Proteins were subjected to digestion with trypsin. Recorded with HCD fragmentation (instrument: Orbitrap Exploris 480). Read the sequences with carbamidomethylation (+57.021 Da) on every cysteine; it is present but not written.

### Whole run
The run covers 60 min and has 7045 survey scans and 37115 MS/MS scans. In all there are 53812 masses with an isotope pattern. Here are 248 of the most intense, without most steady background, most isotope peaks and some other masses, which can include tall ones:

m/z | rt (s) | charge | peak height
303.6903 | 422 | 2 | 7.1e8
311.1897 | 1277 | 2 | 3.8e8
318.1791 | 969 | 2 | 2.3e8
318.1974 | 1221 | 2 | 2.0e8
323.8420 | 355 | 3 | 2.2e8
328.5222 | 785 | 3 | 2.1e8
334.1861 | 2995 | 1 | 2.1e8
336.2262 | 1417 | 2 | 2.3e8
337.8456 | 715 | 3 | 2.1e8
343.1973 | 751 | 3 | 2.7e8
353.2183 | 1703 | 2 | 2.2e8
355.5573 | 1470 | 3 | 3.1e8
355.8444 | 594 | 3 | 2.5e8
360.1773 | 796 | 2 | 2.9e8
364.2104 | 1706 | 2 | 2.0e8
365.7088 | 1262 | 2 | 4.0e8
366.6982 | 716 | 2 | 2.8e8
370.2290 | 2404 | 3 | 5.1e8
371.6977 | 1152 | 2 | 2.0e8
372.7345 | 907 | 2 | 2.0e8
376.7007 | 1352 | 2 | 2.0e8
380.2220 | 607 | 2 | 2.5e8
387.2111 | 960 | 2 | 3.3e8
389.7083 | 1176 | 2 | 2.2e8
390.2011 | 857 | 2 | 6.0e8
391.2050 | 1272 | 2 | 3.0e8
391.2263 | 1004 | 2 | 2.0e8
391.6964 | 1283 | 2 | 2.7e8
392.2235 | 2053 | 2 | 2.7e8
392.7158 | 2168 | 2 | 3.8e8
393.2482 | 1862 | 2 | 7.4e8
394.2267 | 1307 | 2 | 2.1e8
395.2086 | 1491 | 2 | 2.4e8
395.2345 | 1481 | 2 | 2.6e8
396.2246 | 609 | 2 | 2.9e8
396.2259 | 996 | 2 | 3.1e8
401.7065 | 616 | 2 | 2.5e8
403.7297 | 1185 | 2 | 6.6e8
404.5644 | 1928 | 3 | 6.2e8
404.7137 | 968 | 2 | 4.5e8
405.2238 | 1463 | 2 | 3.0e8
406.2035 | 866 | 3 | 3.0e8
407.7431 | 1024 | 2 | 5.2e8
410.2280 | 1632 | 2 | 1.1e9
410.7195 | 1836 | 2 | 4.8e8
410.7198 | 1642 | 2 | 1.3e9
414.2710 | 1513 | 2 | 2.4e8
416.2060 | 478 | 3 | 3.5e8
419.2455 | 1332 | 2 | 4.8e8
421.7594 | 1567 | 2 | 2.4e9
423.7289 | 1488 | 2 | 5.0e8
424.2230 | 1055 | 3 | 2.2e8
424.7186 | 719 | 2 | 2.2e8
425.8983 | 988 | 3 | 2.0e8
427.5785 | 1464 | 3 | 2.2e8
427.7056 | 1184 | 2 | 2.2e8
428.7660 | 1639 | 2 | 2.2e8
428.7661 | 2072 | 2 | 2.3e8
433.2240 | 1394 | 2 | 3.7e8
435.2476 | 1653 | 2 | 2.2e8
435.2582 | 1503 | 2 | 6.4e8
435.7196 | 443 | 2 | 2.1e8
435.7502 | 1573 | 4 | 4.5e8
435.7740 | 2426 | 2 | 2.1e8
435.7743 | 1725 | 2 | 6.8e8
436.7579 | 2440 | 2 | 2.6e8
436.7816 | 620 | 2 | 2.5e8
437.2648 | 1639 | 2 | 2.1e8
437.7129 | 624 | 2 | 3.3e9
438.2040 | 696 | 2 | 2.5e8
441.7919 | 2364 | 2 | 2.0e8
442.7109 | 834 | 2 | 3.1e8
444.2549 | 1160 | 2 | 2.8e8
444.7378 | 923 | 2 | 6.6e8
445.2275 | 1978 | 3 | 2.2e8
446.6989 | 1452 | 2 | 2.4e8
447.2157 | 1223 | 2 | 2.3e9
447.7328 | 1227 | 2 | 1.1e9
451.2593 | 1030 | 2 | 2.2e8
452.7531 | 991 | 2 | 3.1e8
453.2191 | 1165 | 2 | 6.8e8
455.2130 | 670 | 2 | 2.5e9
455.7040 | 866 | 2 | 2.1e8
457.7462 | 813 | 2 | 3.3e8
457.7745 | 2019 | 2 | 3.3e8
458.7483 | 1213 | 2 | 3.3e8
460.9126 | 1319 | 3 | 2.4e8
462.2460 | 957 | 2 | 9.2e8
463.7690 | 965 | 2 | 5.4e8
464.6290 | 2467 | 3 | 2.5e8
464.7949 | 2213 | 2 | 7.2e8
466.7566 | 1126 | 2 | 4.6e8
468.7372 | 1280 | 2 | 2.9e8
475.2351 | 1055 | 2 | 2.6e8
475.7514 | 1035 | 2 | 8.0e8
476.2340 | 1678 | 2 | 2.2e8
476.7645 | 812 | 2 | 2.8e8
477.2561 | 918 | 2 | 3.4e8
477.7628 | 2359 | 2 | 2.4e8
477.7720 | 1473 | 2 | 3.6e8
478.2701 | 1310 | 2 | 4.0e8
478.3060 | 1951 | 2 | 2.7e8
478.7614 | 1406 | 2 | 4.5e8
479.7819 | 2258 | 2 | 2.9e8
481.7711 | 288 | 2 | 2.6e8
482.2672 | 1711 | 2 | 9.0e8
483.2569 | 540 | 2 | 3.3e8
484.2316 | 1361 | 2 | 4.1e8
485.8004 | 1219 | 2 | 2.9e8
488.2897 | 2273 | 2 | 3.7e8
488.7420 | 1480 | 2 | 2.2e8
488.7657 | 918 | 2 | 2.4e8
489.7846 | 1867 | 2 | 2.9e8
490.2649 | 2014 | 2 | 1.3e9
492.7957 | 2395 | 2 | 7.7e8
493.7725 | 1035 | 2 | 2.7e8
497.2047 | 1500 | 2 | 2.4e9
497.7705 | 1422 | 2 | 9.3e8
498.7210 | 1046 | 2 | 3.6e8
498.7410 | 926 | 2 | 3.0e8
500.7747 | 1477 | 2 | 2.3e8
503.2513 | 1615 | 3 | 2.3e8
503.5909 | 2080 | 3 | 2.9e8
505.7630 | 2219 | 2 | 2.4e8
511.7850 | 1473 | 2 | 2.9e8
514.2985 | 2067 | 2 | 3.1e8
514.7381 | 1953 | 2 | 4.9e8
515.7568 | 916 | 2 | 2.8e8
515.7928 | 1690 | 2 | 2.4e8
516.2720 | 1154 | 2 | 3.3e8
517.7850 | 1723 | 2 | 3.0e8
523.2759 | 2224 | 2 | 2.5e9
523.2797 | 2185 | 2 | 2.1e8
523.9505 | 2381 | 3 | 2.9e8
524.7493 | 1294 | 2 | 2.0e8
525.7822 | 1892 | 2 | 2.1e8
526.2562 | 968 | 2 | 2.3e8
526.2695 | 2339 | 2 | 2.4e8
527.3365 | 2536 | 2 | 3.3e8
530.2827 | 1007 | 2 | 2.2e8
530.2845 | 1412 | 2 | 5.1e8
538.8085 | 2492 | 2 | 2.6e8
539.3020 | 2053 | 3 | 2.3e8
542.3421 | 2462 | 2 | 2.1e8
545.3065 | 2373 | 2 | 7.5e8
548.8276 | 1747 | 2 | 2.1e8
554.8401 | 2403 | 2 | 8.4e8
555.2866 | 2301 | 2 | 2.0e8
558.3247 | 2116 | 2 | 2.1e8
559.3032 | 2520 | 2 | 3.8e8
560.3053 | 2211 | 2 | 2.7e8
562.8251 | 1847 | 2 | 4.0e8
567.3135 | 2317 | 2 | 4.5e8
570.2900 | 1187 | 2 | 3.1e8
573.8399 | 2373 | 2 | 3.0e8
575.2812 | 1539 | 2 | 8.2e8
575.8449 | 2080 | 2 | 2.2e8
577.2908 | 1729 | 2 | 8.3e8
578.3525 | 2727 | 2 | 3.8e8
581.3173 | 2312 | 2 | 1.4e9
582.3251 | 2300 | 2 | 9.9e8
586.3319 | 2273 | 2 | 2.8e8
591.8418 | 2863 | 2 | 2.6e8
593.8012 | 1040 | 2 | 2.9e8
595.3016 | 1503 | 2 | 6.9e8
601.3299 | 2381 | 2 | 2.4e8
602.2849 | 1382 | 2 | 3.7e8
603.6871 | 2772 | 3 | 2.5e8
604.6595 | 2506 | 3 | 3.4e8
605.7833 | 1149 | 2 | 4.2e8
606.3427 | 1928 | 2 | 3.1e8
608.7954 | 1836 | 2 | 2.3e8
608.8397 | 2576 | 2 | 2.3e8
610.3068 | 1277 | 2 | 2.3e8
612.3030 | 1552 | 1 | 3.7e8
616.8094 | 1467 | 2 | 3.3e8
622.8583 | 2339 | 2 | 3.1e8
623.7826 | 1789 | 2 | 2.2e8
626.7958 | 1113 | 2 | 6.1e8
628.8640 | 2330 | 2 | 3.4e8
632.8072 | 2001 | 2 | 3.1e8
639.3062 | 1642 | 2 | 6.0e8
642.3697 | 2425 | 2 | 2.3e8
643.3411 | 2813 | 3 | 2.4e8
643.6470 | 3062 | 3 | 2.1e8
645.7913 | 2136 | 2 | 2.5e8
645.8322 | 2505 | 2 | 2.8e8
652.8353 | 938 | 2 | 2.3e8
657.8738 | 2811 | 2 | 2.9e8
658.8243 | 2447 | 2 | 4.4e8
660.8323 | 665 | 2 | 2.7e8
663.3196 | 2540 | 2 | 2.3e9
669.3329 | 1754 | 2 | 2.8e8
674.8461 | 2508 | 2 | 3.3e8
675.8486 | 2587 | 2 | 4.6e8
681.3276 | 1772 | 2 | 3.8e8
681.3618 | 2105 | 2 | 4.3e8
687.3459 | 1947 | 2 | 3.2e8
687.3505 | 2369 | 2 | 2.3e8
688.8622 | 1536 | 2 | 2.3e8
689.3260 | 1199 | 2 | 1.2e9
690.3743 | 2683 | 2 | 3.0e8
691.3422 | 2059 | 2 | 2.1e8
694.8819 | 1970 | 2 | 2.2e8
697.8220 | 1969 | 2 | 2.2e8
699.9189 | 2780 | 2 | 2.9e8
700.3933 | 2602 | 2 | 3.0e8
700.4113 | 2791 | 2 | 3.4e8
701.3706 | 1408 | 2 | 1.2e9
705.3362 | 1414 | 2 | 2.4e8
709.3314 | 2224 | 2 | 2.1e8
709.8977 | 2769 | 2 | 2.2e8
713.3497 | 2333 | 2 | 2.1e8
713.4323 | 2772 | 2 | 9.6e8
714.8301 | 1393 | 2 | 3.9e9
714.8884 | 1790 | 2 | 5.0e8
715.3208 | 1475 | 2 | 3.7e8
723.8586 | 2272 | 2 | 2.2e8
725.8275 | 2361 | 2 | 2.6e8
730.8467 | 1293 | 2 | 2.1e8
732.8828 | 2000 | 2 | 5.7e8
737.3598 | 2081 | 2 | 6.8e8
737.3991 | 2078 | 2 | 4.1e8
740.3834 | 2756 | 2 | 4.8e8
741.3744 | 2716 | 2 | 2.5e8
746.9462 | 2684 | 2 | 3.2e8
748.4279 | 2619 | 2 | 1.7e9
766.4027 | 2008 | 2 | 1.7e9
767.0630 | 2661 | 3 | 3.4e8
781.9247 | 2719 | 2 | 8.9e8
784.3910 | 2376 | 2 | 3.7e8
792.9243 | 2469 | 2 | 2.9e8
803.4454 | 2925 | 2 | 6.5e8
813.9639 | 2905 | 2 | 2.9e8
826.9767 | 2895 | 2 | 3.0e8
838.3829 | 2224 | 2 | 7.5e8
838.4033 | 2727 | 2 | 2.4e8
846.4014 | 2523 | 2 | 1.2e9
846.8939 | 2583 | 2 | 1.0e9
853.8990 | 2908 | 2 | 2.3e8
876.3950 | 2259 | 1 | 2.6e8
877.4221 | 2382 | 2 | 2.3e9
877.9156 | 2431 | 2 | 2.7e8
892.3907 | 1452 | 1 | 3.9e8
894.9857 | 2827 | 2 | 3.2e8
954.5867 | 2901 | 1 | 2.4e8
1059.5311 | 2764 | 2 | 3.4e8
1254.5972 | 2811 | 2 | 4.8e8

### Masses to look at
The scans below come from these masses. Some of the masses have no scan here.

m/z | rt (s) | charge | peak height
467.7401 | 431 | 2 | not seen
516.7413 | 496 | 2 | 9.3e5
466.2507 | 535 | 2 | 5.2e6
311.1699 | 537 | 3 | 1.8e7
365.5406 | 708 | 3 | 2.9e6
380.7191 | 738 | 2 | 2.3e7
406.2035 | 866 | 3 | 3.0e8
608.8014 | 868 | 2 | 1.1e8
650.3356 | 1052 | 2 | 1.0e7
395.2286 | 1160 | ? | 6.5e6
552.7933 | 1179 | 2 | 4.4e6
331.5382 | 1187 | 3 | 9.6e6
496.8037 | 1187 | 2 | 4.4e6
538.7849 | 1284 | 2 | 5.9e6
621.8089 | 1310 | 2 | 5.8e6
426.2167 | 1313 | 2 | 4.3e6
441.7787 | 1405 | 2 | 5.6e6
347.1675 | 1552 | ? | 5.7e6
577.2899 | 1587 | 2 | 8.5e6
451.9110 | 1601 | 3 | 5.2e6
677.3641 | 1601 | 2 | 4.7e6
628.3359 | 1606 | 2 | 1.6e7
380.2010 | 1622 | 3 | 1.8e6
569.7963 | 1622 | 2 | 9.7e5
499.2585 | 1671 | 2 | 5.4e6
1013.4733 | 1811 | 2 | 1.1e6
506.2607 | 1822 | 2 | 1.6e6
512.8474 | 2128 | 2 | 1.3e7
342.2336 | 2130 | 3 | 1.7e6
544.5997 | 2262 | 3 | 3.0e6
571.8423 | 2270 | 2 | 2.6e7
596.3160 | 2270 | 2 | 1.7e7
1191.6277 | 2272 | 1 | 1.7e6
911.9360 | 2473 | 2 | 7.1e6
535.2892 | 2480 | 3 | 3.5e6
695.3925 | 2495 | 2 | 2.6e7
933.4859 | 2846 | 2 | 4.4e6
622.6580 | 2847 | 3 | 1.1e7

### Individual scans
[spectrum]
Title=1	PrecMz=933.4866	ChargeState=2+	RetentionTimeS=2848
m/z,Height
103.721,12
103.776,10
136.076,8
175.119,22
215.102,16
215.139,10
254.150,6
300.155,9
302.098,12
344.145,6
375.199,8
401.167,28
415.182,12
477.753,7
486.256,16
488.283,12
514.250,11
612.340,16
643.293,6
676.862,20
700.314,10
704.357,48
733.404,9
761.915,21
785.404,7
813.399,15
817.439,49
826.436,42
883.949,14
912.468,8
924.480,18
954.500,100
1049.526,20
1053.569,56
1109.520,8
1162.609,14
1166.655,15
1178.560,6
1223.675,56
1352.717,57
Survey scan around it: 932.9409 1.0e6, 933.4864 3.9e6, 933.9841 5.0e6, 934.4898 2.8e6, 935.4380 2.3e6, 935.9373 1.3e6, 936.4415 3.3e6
Match: VDEGIEGLVHISELAER
Conf.: secure
Runners-up: none close
Peaks accounted for:
175.119,y1
375.199,y3
488.283,y4
704.357,y6
817.439,y7
954.500,y8
477.753,y8++
1053.569,y9
1166.655,y10
1223.675,y11
612.340,y11++
1352.717,y12
676.862,y12++
733.404,y13++
761.915,y14++
826.436,y15++
883.949,y16++
215.102,b2
344.145,b3
401.167,b4
514.250,b5
643.293,b6
700.314,b7
813.399,b8
912.468,b9
1049.526,b10
1162.609,b11
486.256,a5
785.404,a8
924.480,prec-H2O++
300.155,internal-EGI
302.098,internal-DEG
415.182,internal-DEGI

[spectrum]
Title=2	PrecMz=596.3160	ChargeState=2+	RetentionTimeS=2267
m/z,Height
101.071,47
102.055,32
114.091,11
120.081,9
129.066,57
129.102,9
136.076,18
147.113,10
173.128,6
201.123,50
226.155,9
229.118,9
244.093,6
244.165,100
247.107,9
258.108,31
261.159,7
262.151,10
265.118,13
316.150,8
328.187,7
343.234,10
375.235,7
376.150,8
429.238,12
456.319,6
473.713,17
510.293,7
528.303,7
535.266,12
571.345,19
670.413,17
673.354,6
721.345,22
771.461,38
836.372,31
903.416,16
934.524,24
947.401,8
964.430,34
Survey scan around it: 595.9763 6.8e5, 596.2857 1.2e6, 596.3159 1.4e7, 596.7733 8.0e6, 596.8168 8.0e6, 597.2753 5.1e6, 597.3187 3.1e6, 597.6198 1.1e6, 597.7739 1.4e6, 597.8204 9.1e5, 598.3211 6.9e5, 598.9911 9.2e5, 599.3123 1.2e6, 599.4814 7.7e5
Match: GAEYTVDLVPK
Conf.: secure
Runners-up: none close
Peaks accounted for:
147.113,y1
244.165,y2
343.234,y3
456.319,y4
571.345,y5
670.413,y6
771.461,y7
934.524,y8
129.066,b2
258.108,b3
129.102,y1-H2O
226.155,y2-H2O
101.071,a2
173.128,internal-TV-CO
201.123,internal-TV
229.118,internal-DL
247.107,internal-YT-H2O
265.118,internal-YT
316.150,internal-TVD
328.187,internal-VDL
102.055,imm. E
136.076,imm. Y

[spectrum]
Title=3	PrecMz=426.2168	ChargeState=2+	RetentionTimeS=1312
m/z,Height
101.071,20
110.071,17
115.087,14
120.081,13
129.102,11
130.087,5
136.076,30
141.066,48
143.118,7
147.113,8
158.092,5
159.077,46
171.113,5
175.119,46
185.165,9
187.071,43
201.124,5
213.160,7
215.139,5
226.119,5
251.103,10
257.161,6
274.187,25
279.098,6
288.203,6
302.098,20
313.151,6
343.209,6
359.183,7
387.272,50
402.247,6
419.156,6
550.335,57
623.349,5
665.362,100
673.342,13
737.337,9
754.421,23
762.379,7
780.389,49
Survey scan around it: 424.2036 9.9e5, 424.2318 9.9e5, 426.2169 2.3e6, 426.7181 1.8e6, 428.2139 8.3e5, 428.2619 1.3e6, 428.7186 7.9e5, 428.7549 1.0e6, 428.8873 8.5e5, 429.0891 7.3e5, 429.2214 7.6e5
Match: ADDYLVR
Conf.: secure
Runners-up: none close
Peaks accounted for:
175.119,y1
274.187,y2
387.272,y3
550.335,y4
665.362,y5
780.389,y6
187.071,b2
302.098,b3
158.092,y1-NH3
257.161,y2-NH3
762.379,y6-H2O
159.077,a2
185.165,internal-LV-CO
213.160,internal-LV
251.103,internal-DY-CO
279.098,internal-DY
136.076,imm. Y

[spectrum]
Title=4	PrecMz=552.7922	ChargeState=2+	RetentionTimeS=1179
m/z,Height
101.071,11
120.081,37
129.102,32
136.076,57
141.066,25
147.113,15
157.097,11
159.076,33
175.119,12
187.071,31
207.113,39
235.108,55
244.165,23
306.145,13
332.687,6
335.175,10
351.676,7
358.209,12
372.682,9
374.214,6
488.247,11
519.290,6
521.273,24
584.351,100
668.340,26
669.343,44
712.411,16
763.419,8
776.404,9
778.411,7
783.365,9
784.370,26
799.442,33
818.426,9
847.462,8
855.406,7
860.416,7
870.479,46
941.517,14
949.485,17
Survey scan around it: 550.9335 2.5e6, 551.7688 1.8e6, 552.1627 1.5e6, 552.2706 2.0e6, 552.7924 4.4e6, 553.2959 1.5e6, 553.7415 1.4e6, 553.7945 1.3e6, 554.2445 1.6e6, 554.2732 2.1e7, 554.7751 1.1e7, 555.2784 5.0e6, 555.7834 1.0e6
Match: YAASQPLAGAR
Conf.: secure
Runners-up: none close
Peaks accounted for:
175.119,y1
374.214,y4
584.351,y6
712.411,y7
799.442,y8
870.479,y9
941.517,y10
235.108,b2
306.145,b3
207.113,a2
141.066,internal-AS-H2O
159.076,internal-AS
101.071,imm. Q
136.076,imm. Y

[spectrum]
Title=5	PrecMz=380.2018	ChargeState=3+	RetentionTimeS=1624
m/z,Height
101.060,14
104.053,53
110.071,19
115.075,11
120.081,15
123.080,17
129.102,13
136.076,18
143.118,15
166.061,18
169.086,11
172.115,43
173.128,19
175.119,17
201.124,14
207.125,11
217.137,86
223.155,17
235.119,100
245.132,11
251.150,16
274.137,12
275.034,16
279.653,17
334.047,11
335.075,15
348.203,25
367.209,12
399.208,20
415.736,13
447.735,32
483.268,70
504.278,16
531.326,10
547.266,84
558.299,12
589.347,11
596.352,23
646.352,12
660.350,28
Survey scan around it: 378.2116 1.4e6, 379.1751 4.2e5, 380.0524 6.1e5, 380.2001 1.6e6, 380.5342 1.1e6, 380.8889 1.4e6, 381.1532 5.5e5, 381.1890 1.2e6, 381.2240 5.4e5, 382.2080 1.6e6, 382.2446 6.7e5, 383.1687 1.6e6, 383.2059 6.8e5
Match: MLPHIPQM[Oxidation]R
Conf.: secure
Runners-up: none close
Peaks accounted for:
175.119,y1
547.266,y4
274.137,y4++
660.350,y5
399.208,y6++
447.735,y7++
504.278,y8++
245.132,b2
483.268,y4-CH4SO
596.352,y5-CH4SO
367.209,y6-CH4SO++
415.736,y7-CH4SO++
217.137,a2
348.203,internal-LPH
104.053,imm. M
110.071,imm. H

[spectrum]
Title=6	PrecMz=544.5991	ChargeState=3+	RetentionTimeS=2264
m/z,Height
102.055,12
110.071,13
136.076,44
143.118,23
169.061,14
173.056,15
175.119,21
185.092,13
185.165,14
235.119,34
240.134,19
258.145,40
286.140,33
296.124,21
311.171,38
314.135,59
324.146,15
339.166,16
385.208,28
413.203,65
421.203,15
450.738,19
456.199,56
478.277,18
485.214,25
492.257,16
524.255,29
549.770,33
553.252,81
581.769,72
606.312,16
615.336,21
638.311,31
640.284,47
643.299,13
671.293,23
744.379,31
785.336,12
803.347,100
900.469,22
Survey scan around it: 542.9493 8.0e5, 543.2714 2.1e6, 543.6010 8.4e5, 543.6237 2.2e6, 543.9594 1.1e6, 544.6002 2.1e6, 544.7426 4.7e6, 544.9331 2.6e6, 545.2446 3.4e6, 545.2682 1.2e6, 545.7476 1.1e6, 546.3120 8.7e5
Match: EGGLIDM[Oxidation]GVEHGFVR
Conf.: secure
Runners-up: none close
Peaks accounted for:
175.119,y1
478.277,y4
615.336,y5
744.379,y6
900.469,y8
450.738,y8++
524.255,y9++
581.769,y10++
638.311,y11++
492.257,y9-CH4SO++
549.770,y10-CH4SO++
606.312,y11-CH4SO++
169.061,b2-H2O
339.166,b4-H2O
102.055,a1
286.140,internal-GVE
110.071,imm. H

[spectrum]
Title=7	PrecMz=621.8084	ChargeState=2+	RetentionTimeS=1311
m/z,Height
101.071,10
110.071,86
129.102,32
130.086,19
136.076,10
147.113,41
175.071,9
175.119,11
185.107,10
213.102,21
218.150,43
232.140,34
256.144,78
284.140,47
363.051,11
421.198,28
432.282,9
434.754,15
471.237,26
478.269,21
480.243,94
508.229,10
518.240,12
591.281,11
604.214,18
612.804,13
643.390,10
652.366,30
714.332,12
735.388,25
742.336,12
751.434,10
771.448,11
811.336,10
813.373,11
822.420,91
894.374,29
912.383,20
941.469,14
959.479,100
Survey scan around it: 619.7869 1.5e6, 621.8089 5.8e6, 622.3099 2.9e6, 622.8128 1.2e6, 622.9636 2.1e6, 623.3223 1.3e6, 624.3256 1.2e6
Match: [Delta:H(2)C(2)]-AWHSSSETIAK
Conf.: probable
Runners-up: none close
Peaks accounted for:
147.113,y1
218.150,y2
432.282,y4
735.388,y7
822.420,y8
959.479,y9
480.243,y9++
284.140,b2
421.198,b3
508.229,b4
811.336,b7
912.383,b8
129.102,y1-H2O
130.086,y1-NH3
941.469,y9-H2O
471.237,y9-H2O++
894.374,b8-H2O
256.144,a2
612.804,prec-H2O++
175.071,internal-SS
110.071,imm. H

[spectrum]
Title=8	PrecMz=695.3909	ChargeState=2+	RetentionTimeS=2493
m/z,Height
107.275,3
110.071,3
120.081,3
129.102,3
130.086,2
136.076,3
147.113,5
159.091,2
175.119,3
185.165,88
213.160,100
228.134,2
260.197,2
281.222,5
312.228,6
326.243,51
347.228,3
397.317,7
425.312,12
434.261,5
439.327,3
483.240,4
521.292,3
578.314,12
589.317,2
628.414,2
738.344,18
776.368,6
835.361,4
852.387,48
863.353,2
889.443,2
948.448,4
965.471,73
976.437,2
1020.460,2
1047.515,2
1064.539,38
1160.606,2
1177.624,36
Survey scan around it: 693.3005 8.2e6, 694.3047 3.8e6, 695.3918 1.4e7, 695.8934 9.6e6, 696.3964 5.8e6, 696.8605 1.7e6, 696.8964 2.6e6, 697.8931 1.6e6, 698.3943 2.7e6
Match: LVLVLNCGSSSLK
Conf.: secure
Runners-up: none close
Peaks accounted for:
147.113,y1
260.197,y2
347.228,y3
434.261,y4
521.292,y5
578.314,y6
738.344,y7
852.387,y8
965.471,y9
483.240,y9++
1064.539,y10
1177.624,y11
589.317,y11++
213.160,b2
326.243,b3
425.312,b4
129.102,y1-H2O
130.086,y1-NH3
835.361,y8-NH3
948.448,y9-NH3
1047.515,y10-NH3
1160.606,y11-NH3
185.165,a2
397.317,a4
228.134,internal-LN
312.228,internal-VLV

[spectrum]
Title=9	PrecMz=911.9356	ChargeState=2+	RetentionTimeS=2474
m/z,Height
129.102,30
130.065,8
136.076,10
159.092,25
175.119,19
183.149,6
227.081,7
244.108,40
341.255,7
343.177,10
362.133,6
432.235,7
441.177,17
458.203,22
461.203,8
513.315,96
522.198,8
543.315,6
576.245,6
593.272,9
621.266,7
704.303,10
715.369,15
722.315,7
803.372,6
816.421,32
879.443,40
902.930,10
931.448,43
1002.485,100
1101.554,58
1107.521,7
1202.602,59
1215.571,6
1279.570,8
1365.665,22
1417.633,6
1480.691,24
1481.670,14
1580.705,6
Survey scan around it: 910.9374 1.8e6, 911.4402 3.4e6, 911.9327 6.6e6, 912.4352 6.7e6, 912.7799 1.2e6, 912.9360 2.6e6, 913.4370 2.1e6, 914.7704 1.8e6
Match: WGVDYTVADTSDPAAVR
Conf.: secure
Runners-up: none close
Peaks accounted for:
175.119,y1
513.315,y5
715.369,y7
816.421,y8
931.448,y9
1002.485,y10
1101.554,y11
1202.602,y12
1365.665,y13
1480.691,y14
244.108,b2
343.177,b3
458.203,b4
621.266,b5
722.315,b6
704.303,b6-H2O
803.372,b7-H2O
593.272,a5
902.930,prec-H2O++
136.076,imm. Y
159.092,imm. W

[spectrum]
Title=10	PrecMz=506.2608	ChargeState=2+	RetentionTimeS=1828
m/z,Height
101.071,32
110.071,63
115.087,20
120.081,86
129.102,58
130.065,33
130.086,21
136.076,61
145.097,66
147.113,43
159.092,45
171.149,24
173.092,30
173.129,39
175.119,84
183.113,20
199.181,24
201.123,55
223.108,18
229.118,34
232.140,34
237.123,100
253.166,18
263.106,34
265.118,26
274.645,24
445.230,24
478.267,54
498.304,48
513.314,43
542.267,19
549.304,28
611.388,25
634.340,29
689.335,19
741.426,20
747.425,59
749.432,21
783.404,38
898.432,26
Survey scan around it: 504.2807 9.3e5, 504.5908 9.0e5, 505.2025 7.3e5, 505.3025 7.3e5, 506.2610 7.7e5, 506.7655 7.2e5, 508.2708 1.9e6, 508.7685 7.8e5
Match: LDSFAPYAK
Conf.: secure
Runners-up: none close
Peaks accounted for:
147.113,y1
478.267,y4
549.304,y5
783.404,y7
898.432,y8
229.118,b2
129.102,y1-H2O
130.086,y1-NH3
201.123,a2
120.081,imm. F
136.076,imm. Y

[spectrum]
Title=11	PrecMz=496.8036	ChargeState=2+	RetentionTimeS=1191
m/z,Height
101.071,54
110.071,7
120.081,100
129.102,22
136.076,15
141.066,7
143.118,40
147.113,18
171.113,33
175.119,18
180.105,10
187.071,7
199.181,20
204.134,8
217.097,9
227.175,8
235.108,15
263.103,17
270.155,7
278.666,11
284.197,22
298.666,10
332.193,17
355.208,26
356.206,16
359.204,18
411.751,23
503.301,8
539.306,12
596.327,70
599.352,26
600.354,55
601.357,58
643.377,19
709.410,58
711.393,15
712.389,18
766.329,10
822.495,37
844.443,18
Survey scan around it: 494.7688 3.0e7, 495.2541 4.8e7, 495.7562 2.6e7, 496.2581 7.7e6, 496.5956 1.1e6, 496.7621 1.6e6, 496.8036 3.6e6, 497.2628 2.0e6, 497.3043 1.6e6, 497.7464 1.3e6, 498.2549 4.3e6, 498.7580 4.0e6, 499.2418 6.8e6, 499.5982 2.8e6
Match: AVILGHVQR
Conf.: secure
Runners-up: none close
Peaks accounted for:
175.119,y1
539.306,y4
270.155,y4++
596.327,y5
298.666,y5++
709.410,y6
355.208,y6++
822.495,y7
411.751,y7++
171.113,b2
284.197,b3
143.118,a2
101.071,imm. Q
110.071,imm. H

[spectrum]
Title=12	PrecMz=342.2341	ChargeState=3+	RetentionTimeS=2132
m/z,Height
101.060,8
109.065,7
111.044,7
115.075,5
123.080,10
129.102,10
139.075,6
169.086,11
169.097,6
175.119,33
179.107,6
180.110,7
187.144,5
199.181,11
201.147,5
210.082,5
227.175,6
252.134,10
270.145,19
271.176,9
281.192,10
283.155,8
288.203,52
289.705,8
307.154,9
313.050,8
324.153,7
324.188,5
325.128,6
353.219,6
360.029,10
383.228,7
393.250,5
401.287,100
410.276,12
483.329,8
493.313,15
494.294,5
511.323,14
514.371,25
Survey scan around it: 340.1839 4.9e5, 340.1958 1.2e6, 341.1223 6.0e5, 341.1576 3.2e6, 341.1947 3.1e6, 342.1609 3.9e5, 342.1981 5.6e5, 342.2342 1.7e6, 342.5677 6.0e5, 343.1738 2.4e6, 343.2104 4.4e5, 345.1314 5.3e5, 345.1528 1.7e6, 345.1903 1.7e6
Match: KLPATIILR
Conf.: secure
Runners-up: none close
Peaks accounted for:
175.119,y1
288.203,y2
401.287,y3
201.147,y3++
514.371,y4
410.276,b4
511.323,b5
271.176,y2-NH3
393.250,b4-NH3
493.313,b5-H2O
494.294,b5-NH3
483.329,a5
169.097,internal-PA
199.181,internal-II-CO
227.175,internal-II
252.134,internal-PAT-H2O
270.145,internal-PAT
383.228,internal-LPAT

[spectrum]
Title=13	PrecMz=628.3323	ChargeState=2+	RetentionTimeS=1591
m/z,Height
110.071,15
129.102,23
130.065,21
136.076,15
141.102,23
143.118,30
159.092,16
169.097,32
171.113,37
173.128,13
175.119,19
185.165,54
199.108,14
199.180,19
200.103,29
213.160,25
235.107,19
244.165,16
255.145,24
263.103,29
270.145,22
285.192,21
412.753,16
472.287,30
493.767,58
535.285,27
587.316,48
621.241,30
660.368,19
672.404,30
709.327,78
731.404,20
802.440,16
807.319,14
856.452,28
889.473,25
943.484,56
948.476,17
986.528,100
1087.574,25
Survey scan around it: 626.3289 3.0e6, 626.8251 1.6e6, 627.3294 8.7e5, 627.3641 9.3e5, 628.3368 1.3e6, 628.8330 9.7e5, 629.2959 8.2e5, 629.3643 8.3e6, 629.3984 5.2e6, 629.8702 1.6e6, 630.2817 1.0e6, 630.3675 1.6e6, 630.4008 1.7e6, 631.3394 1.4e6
Match: APTPSAAAEVVSR
Conf.: probable
Runners-up: none close
Peaks accounted for:
175.119,y1
660.368,y6
731.404,y7
802.440,y8
889.473,y9
986.528,y10
493.767,y10++
1087.574,y11
169.097,b2
270.145,b3
535.285,y11-H2O++
141.102,a2

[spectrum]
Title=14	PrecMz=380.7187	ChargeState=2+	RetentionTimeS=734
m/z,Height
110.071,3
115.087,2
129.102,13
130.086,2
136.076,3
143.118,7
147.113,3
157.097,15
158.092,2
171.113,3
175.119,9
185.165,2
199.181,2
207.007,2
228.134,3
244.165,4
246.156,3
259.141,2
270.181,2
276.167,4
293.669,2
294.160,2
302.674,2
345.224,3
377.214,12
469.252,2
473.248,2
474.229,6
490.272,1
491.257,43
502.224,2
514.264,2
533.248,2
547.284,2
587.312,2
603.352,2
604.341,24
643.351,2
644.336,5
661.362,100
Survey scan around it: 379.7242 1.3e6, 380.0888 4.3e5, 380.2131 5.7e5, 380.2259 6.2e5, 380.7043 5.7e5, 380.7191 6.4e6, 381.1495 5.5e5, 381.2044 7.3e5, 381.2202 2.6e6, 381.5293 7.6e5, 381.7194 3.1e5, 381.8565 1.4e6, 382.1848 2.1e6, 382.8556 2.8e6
Match: VGLNTTR
Conf.: secure
Runners-up: none close
Peaks accounted for:
175.119,y1
276.167,y2
377.214,y3
491.257,y4
604.341,y5
302.674,y5++
661.362,y6
157.097,b2
270.181,b3
158.092,y1-NH3
259.141,y2-NH3
473.248,y4-H2O
474.229,y4-NH3
587.312,y5-NH3
293.669,y5-H2O++
294.160,y5-NH3++
643.351,y6-H2O
644.336,y6-NH3
129.102,a2
143.118,internal-GL-CO
171.113,internal-GL
228.134,internal-LN

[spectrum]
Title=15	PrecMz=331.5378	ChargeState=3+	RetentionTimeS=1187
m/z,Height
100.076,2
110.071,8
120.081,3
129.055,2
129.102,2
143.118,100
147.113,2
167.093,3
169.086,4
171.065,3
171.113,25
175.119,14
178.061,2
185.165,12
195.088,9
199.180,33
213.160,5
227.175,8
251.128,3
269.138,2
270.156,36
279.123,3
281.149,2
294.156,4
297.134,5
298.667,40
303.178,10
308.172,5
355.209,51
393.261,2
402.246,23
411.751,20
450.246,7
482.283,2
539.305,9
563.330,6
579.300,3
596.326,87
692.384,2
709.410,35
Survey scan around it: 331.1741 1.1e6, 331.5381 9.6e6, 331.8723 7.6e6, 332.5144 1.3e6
The same neutral mass as scan 11, in a different charge state and at about the same time. The peaks in common include scan 11's y1, y4, y4++, y5, y5++, y6, y6++ and y7++.
Match: AVILGHVQR
Conf.: secure
Runners-up: none close
Peaks accounted for:
175.119,y1
303.178,y2
402.246,y3
539.305,y4
270.156,y4++
596.326,y5
298.667,y5++
709.410,y6
355.209,y6++
411.751,y7++
171.113,b2
579.300,y5-NH3
692.384,y6-NH3
143.118,a2
167.093,internal-GH-CO
185.165,internal-VI-CO
195.088,internal-GH
199.180,internal-IL-CO
213.160,internal-VI
227.175,internal-IL
294.156,internal-GHV
308.172,internal-LGH
110.071,imm. H

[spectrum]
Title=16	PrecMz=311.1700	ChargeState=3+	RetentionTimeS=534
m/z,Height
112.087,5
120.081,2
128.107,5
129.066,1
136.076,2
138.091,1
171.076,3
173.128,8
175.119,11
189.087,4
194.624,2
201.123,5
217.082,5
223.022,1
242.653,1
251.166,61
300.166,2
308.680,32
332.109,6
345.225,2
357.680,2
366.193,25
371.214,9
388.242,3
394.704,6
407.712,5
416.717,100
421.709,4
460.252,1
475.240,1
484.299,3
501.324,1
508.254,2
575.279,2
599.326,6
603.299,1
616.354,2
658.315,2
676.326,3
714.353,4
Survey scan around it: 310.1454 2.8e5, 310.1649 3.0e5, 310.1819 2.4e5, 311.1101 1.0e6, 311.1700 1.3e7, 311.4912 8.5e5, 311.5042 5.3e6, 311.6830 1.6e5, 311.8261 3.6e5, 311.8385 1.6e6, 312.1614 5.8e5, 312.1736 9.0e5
Match: VTDDIGRR
Conf.: secure
Runners-up: none close
Peaks accounted for:
175.119,y1
388.242,y3
194.624,y3++
501.324,y4
251.166,y4++
616.354,y5
308.680,y5++
366.193,y6++
416.717,y7++
201.123,b2
371.214,y3-NH3
484.299,y4-NH3
242.653,y4-NH3++
599.326,y5-NH3
300.166,y5-NH3++
714.353,y6-NH3
357.680,y6-NH3++
407.712,y7-H2O++
173.128,a2
189.087,internal-TD-CO
217.082,internal-TD
332.109,internal-TDD
112.087,imm. R-NH3

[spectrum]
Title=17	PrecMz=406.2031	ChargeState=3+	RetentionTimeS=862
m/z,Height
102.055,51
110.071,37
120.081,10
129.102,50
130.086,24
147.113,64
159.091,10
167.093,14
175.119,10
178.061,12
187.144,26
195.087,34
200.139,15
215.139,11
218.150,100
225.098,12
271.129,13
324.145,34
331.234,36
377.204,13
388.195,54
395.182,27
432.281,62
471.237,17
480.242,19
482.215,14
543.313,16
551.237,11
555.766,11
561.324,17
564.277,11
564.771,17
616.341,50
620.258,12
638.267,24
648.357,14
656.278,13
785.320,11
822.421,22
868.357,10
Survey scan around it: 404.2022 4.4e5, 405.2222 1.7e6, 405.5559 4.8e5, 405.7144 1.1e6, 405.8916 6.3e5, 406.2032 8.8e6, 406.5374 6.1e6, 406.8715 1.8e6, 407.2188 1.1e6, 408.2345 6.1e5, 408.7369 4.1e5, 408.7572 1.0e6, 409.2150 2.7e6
Compared with scan 7, this peptide measures about 26.01 Da lighter. The peaks in common include that scan's y1, y2, y4, y8 and y9++. Moved by the same mass: that scan's b3 to 395.182, b4 to 482.215, b7 to 785.320.
Match: AWHSSSETIAK
Conf.: secure
Runners-up: none close
Peaks accounted for:
147.113,y1
218.150,y2
331.234,y3
432.281,y4
561.324,y5
648.357,y6
822.421,y8
480.242,y9++
395.182,b3
482.215,b4
656.278,b6
785.320,b7
129.102,y1-H2O
130.086,y1-NH3
200.139,y2-H2O
543.313,y5-H2O
471.237,y9-H2O++
564.277,y10-H2O++
564.771,y10-NH3++
551.237,b5-H2O
638.267,b6-H2O
868.357,b8-H2O
187.144,internal-TI-CO
215.139,internal-TI
225.098,internal-HS
324.145,internal-WH
102.055,imm. E
110.071,imm. H
159.091,imm. W

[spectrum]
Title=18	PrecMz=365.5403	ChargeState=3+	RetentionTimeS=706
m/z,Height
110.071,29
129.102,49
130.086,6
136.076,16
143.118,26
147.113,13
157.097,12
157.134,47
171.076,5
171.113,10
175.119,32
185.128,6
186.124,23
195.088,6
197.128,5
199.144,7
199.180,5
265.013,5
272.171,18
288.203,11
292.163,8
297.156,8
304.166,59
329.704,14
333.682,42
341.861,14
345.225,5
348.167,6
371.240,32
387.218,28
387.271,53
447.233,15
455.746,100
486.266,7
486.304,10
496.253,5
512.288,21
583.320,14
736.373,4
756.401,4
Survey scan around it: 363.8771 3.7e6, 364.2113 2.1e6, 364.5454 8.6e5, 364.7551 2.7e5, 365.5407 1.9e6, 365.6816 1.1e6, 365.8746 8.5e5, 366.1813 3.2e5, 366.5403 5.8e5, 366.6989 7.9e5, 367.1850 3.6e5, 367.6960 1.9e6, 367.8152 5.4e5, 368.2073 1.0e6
Match: ALHDRDVIR
Conf.: secure
Runners-up: none close
Peaks accounted for:
175.119,y1
288.203,y2
387.271,y3
329.704,y5++
387.218,y6++
455.746,y7++
304.166,y7+++
512.288,y8++
341.861,y8+++
185.128,b2
756.401,y6-NH3
447.233,y7-NH3++
157.134,a2
110.071,imm. H

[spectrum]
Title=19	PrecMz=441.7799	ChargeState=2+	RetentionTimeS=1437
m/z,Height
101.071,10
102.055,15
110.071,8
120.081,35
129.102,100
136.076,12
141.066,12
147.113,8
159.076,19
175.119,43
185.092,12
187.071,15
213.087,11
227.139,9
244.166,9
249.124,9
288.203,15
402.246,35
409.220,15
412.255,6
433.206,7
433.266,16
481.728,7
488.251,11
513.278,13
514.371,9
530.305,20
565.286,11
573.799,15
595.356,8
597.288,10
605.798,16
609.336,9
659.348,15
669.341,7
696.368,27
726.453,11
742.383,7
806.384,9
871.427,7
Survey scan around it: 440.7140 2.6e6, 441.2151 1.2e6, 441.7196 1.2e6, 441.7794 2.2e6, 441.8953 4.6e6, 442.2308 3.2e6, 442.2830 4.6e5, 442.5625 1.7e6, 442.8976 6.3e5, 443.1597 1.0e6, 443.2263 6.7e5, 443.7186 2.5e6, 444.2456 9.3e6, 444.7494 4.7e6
Match: RPDLIIR
Conf.: probable
Runners-up: none close
Peaks accounted for:
175.119,y1
288.203,y2
514.371,y4
726.453,y6
595.356,b5
433.266,prec-NH3++
Looks chimeric with: IKFEM[Oxidation]EQNLR, charge 3, m/z 441.90; its peaks: y3 402.246, y4 530.305, y5 659.348, y6 806.384

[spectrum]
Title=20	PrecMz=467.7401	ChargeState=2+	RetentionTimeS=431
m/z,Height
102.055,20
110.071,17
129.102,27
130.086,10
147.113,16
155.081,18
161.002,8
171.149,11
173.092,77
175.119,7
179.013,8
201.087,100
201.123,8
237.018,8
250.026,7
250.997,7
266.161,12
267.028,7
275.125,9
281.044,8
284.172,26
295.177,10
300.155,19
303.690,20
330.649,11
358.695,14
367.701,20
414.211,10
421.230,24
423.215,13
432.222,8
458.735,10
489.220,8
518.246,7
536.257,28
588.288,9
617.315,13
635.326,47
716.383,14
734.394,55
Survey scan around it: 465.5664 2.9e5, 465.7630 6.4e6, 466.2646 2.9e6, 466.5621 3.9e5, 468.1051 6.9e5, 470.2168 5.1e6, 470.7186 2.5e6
Match: AEVVDHHK
Conf.: secure
Runners-up: none close
Peaks accounted for:
147.113,y1
284.172,y2
421.230,y3
536.257,y4
635.326,y5
734.394,y6
367.701,y6++
432.222,y7++
201.087,b2
300.155,b3
129.102,y1-H2O
130.086,y1-NH3
266.161,y2-H2O
518.246,y4-H2O
617.315,y5-H2O
716.383,y6-H2O
358.695,y6-H2O++
423.215,y7-H2O++
173.092,a2
458.735,prec-H2O++
275.125,internal-HH
489.220,internal-VDHH
102.055,imm. E
110.071,imm. H

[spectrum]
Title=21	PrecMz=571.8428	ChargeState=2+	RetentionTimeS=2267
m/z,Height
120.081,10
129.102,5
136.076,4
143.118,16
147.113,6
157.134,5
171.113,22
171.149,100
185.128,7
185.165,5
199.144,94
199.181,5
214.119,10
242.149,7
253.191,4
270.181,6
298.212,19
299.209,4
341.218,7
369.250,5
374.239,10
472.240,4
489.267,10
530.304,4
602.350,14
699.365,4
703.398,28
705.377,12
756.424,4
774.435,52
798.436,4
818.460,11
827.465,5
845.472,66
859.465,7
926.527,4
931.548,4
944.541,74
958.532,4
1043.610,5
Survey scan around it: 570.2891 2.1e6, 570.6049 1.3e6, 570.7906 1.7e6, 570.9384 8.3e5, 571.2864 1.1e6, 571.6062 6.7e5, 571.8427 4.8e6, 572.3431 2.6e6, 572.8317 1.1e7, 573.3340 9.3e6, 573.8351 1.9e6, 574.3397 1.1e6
Match: VVVAATLDNLK
Conf.: secure
Runners-up: none close
Peaks accounted for:
147.113,y1
374.239,y3
489.267,y4
602.350,y5
703.398,y6
774.435,y7
845.472,y8
944.541,y9
1043.610,y10
199.144,b2
298.212,b3
369.250,b4
129.102,y1-H2O
472.240,y4-NH3
756.424,y7-H2O
827.465,y8-H2O
926.527,y9-H2O
171.149,a2
143.118,internal-VA-CO
171.113,internal-VA
242.149,internal-VAA
270.181,internal-VVA
341.218,internal-VVAA

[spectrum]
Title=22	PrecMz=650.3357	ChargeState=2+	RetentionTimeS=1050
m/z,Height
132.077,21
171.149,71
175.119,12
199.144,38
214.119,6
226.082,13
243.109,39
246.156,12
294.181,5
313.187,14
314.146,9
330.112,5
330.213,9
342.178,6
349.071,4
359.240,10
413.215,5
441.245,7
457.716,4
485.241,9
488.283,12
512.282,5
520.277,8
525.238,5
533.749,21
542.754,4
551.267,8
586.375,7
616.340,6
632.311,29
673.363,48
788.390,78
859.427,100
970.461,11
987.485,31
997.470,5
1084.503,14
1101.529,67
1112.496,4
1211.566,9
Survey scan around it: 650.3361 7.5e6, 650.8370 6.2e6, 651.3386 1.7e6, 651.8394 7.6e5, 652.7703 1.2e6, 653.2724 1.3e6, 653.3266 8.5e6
Match: VVNQADGQELAR
Conf.: secure
Runners-up: none close
Peaks accounted for:
175.119,y1
246.156,y2
359.240,y3
488.283,y4
616.340,y5
673.363,y6
788.390,y7
859.427,y8
987.485,y9
1101.529,y10
551.267,y10++
199.144,b2
313.187,b3
441.245,b4
512.282,b5
970.461,y9-NH3
485.241,y9-H2O++
1084.503,y10-NH3
542.754,y10-NH3++
171.149,a2
214.119,internal-VN
243.109,internal-NQ
314.146,internal-NQA
342.178,internal-VNQ
413.215,internal-VNQA

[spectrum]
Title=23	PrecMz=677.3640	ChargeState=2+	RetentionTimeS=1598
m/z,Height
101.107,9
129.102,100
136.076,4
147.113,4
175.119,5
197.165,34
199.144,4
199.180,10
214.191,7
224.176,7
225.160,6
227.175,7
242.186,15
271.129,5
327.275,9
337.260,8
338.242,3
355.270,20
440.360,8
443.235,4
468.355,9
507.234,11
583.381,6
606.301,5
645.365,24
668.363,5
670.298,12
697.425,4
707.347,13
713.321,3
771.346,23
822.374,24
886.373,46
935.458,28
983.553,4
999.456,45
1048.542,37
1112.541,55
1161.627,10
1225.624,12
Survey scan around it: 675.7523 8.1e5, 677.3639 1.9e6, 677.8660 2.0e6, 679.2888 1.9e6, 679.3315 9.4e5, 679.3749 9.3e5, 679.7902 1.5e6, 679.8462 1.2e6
Match: KIIIDTYGGM[Oxidation]AR
Conf.: secure
Runners-up: none close
Peaks accounted for:
175.119,y1
507.234,y5
670.298,y6
771.346,y7
886.373,y8
999.456,y9
1112.541,y10
1225.624,y11
242.186,b2
355.270,b3
468.355,b4
583.381,b5
443.235,y5-CH4SO
606.301,y6-CH4SO
707.347,y7-CH4SO
822.374,y8-CH4SO
935.458,y9-CH4SO
1048.542,y10-CH4SO
1161.627,y11-CH4SO
224.176,b2-H2O
225.160,b2-NH3
337.260,b3-H2O
338.242,b3-NH3
101.107,a1
214.191,a2
327.275,a3
440.360,a4
645.365,prec-CH4SO++
668.363,prec-H2O++
199.180,internal-II-CO
227.175,internal-II
136.076,imm. Y

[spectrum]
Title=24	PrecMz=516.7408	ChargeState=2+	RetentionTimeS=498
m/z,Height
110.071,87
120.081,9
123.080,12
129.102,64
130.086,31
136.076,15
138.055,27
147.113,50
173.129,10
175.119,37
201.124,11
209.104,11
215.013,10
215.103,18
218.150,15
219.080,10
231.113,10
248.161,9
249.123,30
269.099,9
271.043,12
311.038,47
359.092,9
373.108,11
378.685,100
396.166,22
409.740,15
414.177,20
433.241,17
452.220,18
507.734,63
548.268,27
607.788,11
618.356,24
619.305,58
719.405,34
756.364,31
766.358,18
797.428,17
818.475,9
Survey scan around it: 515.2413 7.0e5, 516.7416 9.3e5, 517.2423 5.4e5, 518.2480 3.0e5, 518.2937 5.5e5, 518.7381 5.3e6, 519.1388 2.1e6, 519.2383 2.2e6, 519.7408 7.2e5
Match: EFHADAGSAK
Conf.: secure
Runners-up: none close
Peaks accounted for:
147.113,y1
218.150,y2
433.241,y5
548.268,y6
619.305,y7
756.364,y8
378.685,y8++
452.220,y9++
414.177,b3
129.102,y1-H2O
130.086,y1-NH3
201.124,y2-NH3
396.166,b3-H2O
249.123,a2
507.734,prec-H2O++
209.104,internal-HA
110.071,imm. H
120.081,imm. F

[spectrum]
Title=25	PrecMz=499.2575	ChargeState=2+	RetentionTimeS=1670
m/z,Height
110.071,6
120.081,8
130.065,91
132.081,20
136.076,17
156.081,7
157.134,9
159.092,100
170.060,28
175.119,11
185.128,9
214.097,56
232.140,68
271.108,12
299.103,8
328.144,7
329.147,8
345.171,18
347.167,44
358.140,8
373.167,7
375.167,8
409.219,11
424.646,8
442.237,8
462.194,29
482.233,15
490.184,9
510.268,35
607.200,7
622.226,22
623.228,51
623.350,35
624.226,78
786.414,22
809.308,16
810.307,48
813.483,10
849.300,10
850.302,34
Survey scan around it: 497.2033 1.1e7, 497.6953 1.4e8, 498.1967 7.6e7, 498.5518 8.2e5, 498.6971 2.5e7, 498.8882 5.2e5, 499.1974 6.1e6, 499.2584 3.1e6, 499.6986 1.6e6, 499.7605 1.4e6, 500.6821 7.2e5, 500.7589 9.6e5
Match: NPYLTYAR
Conf.: secure
Runners-up: none close
Peaks accounted for:
175.119,y1
409.219,y3
510.268,y4
623.350,y5
786.414,y6
442.237,y7++
375.167,b3
358.140,b3-NH3
136.076,imm. Y

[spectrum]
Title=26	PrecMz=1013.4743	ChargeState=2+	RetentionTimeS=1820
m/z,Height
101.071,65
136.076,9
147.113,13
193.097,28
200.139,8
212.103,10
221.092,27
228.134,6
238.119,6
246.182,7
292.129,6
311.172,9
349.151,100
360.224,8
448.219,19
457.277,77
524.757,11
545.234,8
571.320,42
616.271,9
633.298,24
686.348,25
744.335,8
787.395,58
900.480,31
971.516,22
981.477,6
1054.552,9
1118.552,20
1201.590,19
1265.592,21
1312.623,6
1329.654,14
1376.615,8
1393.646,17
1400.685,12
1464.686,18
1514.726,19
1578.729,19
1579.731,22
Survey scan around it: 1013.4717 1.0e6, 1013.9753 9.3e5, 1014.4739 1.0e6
Match: GYQVNAQM[Oxidation]M[Oxidation]ALTDNPNVK
Conf.: secure
Runners-up: none close
Peaks accounted for:
147.113,y1
246.182,y2
360.224,y3
457.277,y4
571.320,y5
686.348,y6
787.395,y7
900.480,y8
971.516,y9
1118.552,y10
1265.592,y11
1393.646,y12
1464.686,y13
1578.729,y14
221.092,b2
349.151,b3
448.219,b4
633.298,b6
1054.552,y10-CH4SO
1201.590,y11-CH4SO
1329.654,y12-CH4SO
1376.615,y12-NH3
1400.685,y13-CH4SO
1514.726,y14-CH4SO
545.234,b5-NH3
616.271,b6-NH3
744.335,b7-NH3
193.097,a2
981.477,prec-CH4SO++
200.139,internal-QV-CO
212.103,internal-NP
228.134,internal-QV
292.129,internal-YQ
311.172,internal-PNV
101.071,imm. Q
136.076,imm. Y
1579.731,y14 M+1

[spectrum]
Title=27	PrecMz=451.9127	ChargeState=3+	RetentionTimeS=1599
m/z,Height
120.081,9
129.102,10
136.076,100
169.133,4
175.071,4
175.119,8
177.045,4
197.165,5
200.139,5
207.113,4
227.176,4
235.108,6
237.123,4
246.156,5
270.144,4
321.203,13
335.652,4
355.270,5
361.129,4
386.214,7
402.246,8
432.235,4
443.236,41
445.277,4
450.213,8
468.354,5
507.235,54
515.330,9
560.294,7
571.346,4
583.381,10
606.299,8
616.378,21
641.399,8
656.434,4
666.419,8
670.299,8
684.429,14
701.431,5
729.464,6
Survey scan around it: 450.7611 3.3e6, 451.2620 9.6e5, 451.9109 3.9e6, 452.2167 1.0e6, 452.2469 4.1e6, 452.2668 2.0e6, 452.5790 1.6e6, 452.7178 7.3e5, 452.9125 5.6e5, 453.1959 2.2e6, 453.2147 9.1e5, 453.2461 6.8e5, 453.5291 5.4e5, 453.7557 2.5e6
Same neutral mass as scan 23, at another charge and at about the same time. Shared peaks include that scan's b3, b4, b5, y1, y5 and y6.
Match: KIIIDTYGGM[Oxidation]AR
Conf.: secure
Runners-up: none close
Peaks accounted for:
175.119,y1
246.156,y2
450.213,y4
507.235,y5
670.299,y6
335.652,y6++
355.270,b3
468.354,b4
583.381,b5
684.429,b6
386.214,y4-CH4SO
443.236,y5-CH4SO
606.299,y6-CH4SO
169.133,b3-H2O++
666.419,b6-H2O
656.434,a6
227.176,internal-II
136.076,imm. Y

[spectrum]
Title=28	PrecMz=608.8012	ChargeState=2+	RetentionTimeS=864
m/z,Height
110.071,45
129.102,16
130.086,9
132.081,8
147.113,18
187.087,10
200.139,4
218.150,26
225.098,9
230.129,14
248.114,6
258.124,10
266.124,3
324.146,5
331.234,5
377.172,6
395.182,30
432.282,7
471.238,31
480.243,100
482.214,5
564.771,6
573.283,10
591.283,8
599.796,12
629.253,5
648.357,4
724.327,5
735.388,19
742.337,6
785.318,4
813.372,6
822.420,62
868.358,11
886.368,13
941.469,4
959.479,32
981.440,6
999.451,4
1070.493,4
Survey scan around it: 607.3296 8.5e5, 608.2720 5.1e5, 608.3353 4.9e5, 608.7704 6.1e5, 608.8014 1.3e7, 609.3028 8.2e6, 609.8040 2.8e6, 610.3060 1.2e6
Same neutral mass as scan 17, at another charge and at about the same time. Shared peaks include scan 17's b7, y1, y2, y3, y4, y6, y8 and y9++.
Match: AWHSSSETIAK
Conf.: secure
Runners-up: none close
Peaks accounted for:
147.113,y1
218.150,y2
331.234,y3
432.282,y4
648.357,y6
735.388,y7
822.420,y8
959.479,y9
480.243,y9++
573.283,y10++
258.124,b2
395.182,b3
482.214,b4
785.318,b7
886.368,b8
999.451,b9
1070.493,b10
129.102,y1-H2O
130.086,y1-NH3
200.139,y2-H2O
941.469,y9-H2O
471.238,y9-H2O++
564.771,y10-NH3++
377.172,b3-H2O
868.358,b8-H2O
981.440,b9-H2O
230.129,a2
599.796,prec-H2O++
225.098,internal-HS
324.146,internal-WH
110.071,imm. H

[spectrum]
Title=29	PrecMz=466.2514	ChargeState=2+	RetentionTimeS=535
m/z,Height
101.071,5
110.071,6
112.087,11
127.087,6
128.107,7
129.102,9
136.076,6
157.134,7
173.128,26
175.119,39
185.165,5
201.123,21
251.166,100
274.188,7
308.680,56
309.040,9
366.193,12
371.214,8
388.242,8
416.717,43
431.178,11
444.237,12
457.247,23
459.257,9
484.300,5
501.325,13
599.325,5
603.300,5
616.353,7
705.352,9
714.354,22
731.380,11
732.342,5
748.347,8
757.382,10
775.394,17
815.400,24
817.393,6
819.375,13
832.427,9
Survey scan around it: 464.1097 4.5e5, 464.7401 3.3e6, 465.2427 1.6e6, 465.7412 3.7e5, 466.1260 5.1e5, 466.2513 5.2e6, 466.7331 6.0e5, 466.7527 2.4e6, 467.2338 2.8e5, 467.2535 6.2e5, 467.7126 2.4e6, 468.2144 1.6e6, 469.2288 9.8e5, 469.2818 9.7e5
Same neutral mass as scan 16, in a different charge state and at about the same time. Recurring here: scan 16's y1, y3, y4, y4++, y5, y5++, y6++ and y7++.
Match: VTDDIGRR
Conf.: secure
Runners-up: none close
Peaks accounted for:
175.119,y1
388.242,y3
501.325,y4
251.166,y4++
616.353,y5
308.680,y5++
731.380,y6
366.193,y6++
832.427,y7
416.717,y7++
201.123,b2
431.178,b4
757.382,b7
371.214,y3-NH3
484.300,y4-NH3
599.325,y5-NH3
714.354,y6-NH3
815.400,y7-NH3
173.128,a2
457.247,prec-H2O++
112.087,imm. R-NH3

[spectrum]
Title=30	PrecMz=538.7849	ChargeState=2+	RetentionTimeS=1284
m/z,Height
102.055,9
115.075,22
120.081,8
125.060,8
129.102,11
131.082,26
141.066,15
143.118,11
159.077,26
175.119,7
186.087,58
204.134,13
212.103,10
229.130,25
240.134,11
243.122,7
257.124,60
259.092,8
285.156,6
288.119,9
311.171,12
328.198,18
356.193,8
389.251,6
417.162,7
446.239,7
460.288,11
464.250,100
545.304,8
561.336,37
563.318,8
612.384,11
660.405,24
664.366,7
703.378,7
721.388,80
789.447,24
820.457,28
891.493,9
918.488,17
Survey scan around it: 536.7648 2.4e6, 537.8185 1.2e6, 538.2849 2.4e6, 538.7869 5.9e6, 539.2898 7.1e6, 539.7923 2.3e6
Match: SAEEVTAITR
Conf.: probable
Runners-up: SAEEVTALTR, outside chance
I/L variants: identical fragment masses.
Peaks accounted for (first sequence):
175.119,y1
389.251,y3
460.288,y4
561.336,y5
660.405,y6
789.447,y7
918.488,y8
159.077,b2
288.119,b3
417.162,b4
141.066,b2-H2O
131.082,a2
102.055,imm. E

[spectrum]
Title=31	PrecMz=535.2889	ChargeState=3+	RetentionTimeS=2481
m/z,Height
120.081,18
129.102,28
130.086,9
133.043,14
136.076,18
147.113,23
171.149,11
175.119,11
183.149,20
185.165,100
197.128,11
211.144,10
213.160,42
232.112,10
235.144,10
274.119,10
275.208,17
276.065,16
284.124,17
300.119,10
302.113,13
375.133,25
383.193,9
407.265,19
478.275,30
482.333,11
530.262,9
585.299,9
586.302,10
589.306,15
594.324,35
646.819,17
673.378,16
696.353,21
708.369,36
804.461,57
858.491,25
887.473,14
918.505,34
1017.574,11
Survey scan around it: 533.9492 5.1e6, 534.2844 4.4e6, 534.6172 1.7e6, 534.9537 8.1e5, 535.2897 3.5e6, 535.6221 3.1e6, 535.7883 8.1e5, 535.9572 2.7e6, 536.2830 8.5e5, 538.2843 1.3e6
Match: LVVDCVNPLGFDKK
Conf.: secure
Runners-up: none close
Peaks accounted for:
147.113,y1
275.208,y2
594.324,y5
804.461,y7
918.505,y8
1017.574,y9
589.306,y10++
646.819,y11++
696.353,y12++
213.160,b2
129.102,y1-H2O
130.086,y1-NH3
185.165,a2
183.149,internal-PL-CO
211.144,internal-PL
276.065,internal-DC
375.133,internal-VDC
530.262,internal-PLGFD
120.081,imm. F
133.043,imm. C(cam)

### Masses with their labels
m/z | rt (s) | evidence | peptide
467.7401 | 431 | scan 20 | AEVVDHHK
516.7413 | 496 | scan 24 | EFHADAGSAK
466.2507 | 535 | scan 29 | VTDDIGRR
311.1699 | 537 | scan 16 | VTDDIGRR
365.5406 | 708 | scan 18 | ALHDRDVIR
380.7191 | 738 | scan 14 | VGLNTTR
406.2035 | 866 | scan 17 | AWHSSSETIAK
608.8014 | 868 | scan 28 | AWHSSSETIAK
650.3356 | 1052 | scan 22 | VVNQADGQELAR
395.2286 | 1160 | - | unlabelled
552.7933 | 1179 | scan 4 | YAASQPLAGAR
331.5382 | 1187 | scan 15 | AVILGHVQR
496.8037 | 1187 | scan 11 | AVILGHVQR
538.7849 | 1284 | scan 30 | SAEEVTAITR
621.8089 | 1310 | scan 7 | [Delta:H(2)C(2)]-AWHSSSETIAK
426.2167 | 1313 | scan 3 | ADDYLVR
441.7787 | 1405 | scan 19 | RPDLIIR
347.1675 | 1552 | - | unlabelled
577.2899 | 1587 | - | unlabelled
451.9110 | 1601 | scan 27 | KIIIDTYGGM[Oxidation]AR
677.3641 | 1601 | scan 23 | KIIIDTYGGM[Oxidation]AR
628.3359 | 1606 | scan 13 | APTPSAAAEVVSR
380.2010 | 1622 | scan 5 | MLPHIPQM[Oxidation]R
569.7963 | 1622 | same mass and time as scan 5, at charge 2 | MLPHIPQM[Oxidation]R
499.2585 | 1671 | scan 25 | NPYLTYAR
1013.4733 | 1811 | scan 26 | GYQVNAQM[Oxidation]M[Oxidation]ALTDNPNVK
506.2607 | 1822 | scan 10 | LDSFAPYAK
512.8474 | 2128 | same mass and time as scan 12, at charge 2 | KLPATIILR
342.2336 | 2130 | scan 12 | KLPATIILR
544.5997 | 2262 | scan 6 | EGGLIDM[Oxidation]GVEHGFVR
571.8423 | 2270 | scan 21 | VVVAATLDNLK
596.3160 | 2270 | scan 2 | GAEYTVDLVPK
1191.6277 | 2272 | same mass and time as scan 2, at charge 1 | GAEYTVDLVPK
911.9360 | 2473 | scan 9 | WGVDYTVADTSDPAAVR
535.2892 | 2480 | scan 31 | LVVDCVNPLGFDKK
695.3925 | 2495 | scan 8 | LVLVLNCGSSSLK
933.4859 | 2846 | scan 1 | VDEGIEGLVHISELAER
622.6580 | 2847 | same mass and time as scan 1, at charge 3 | VDEGIEGLVHISELAER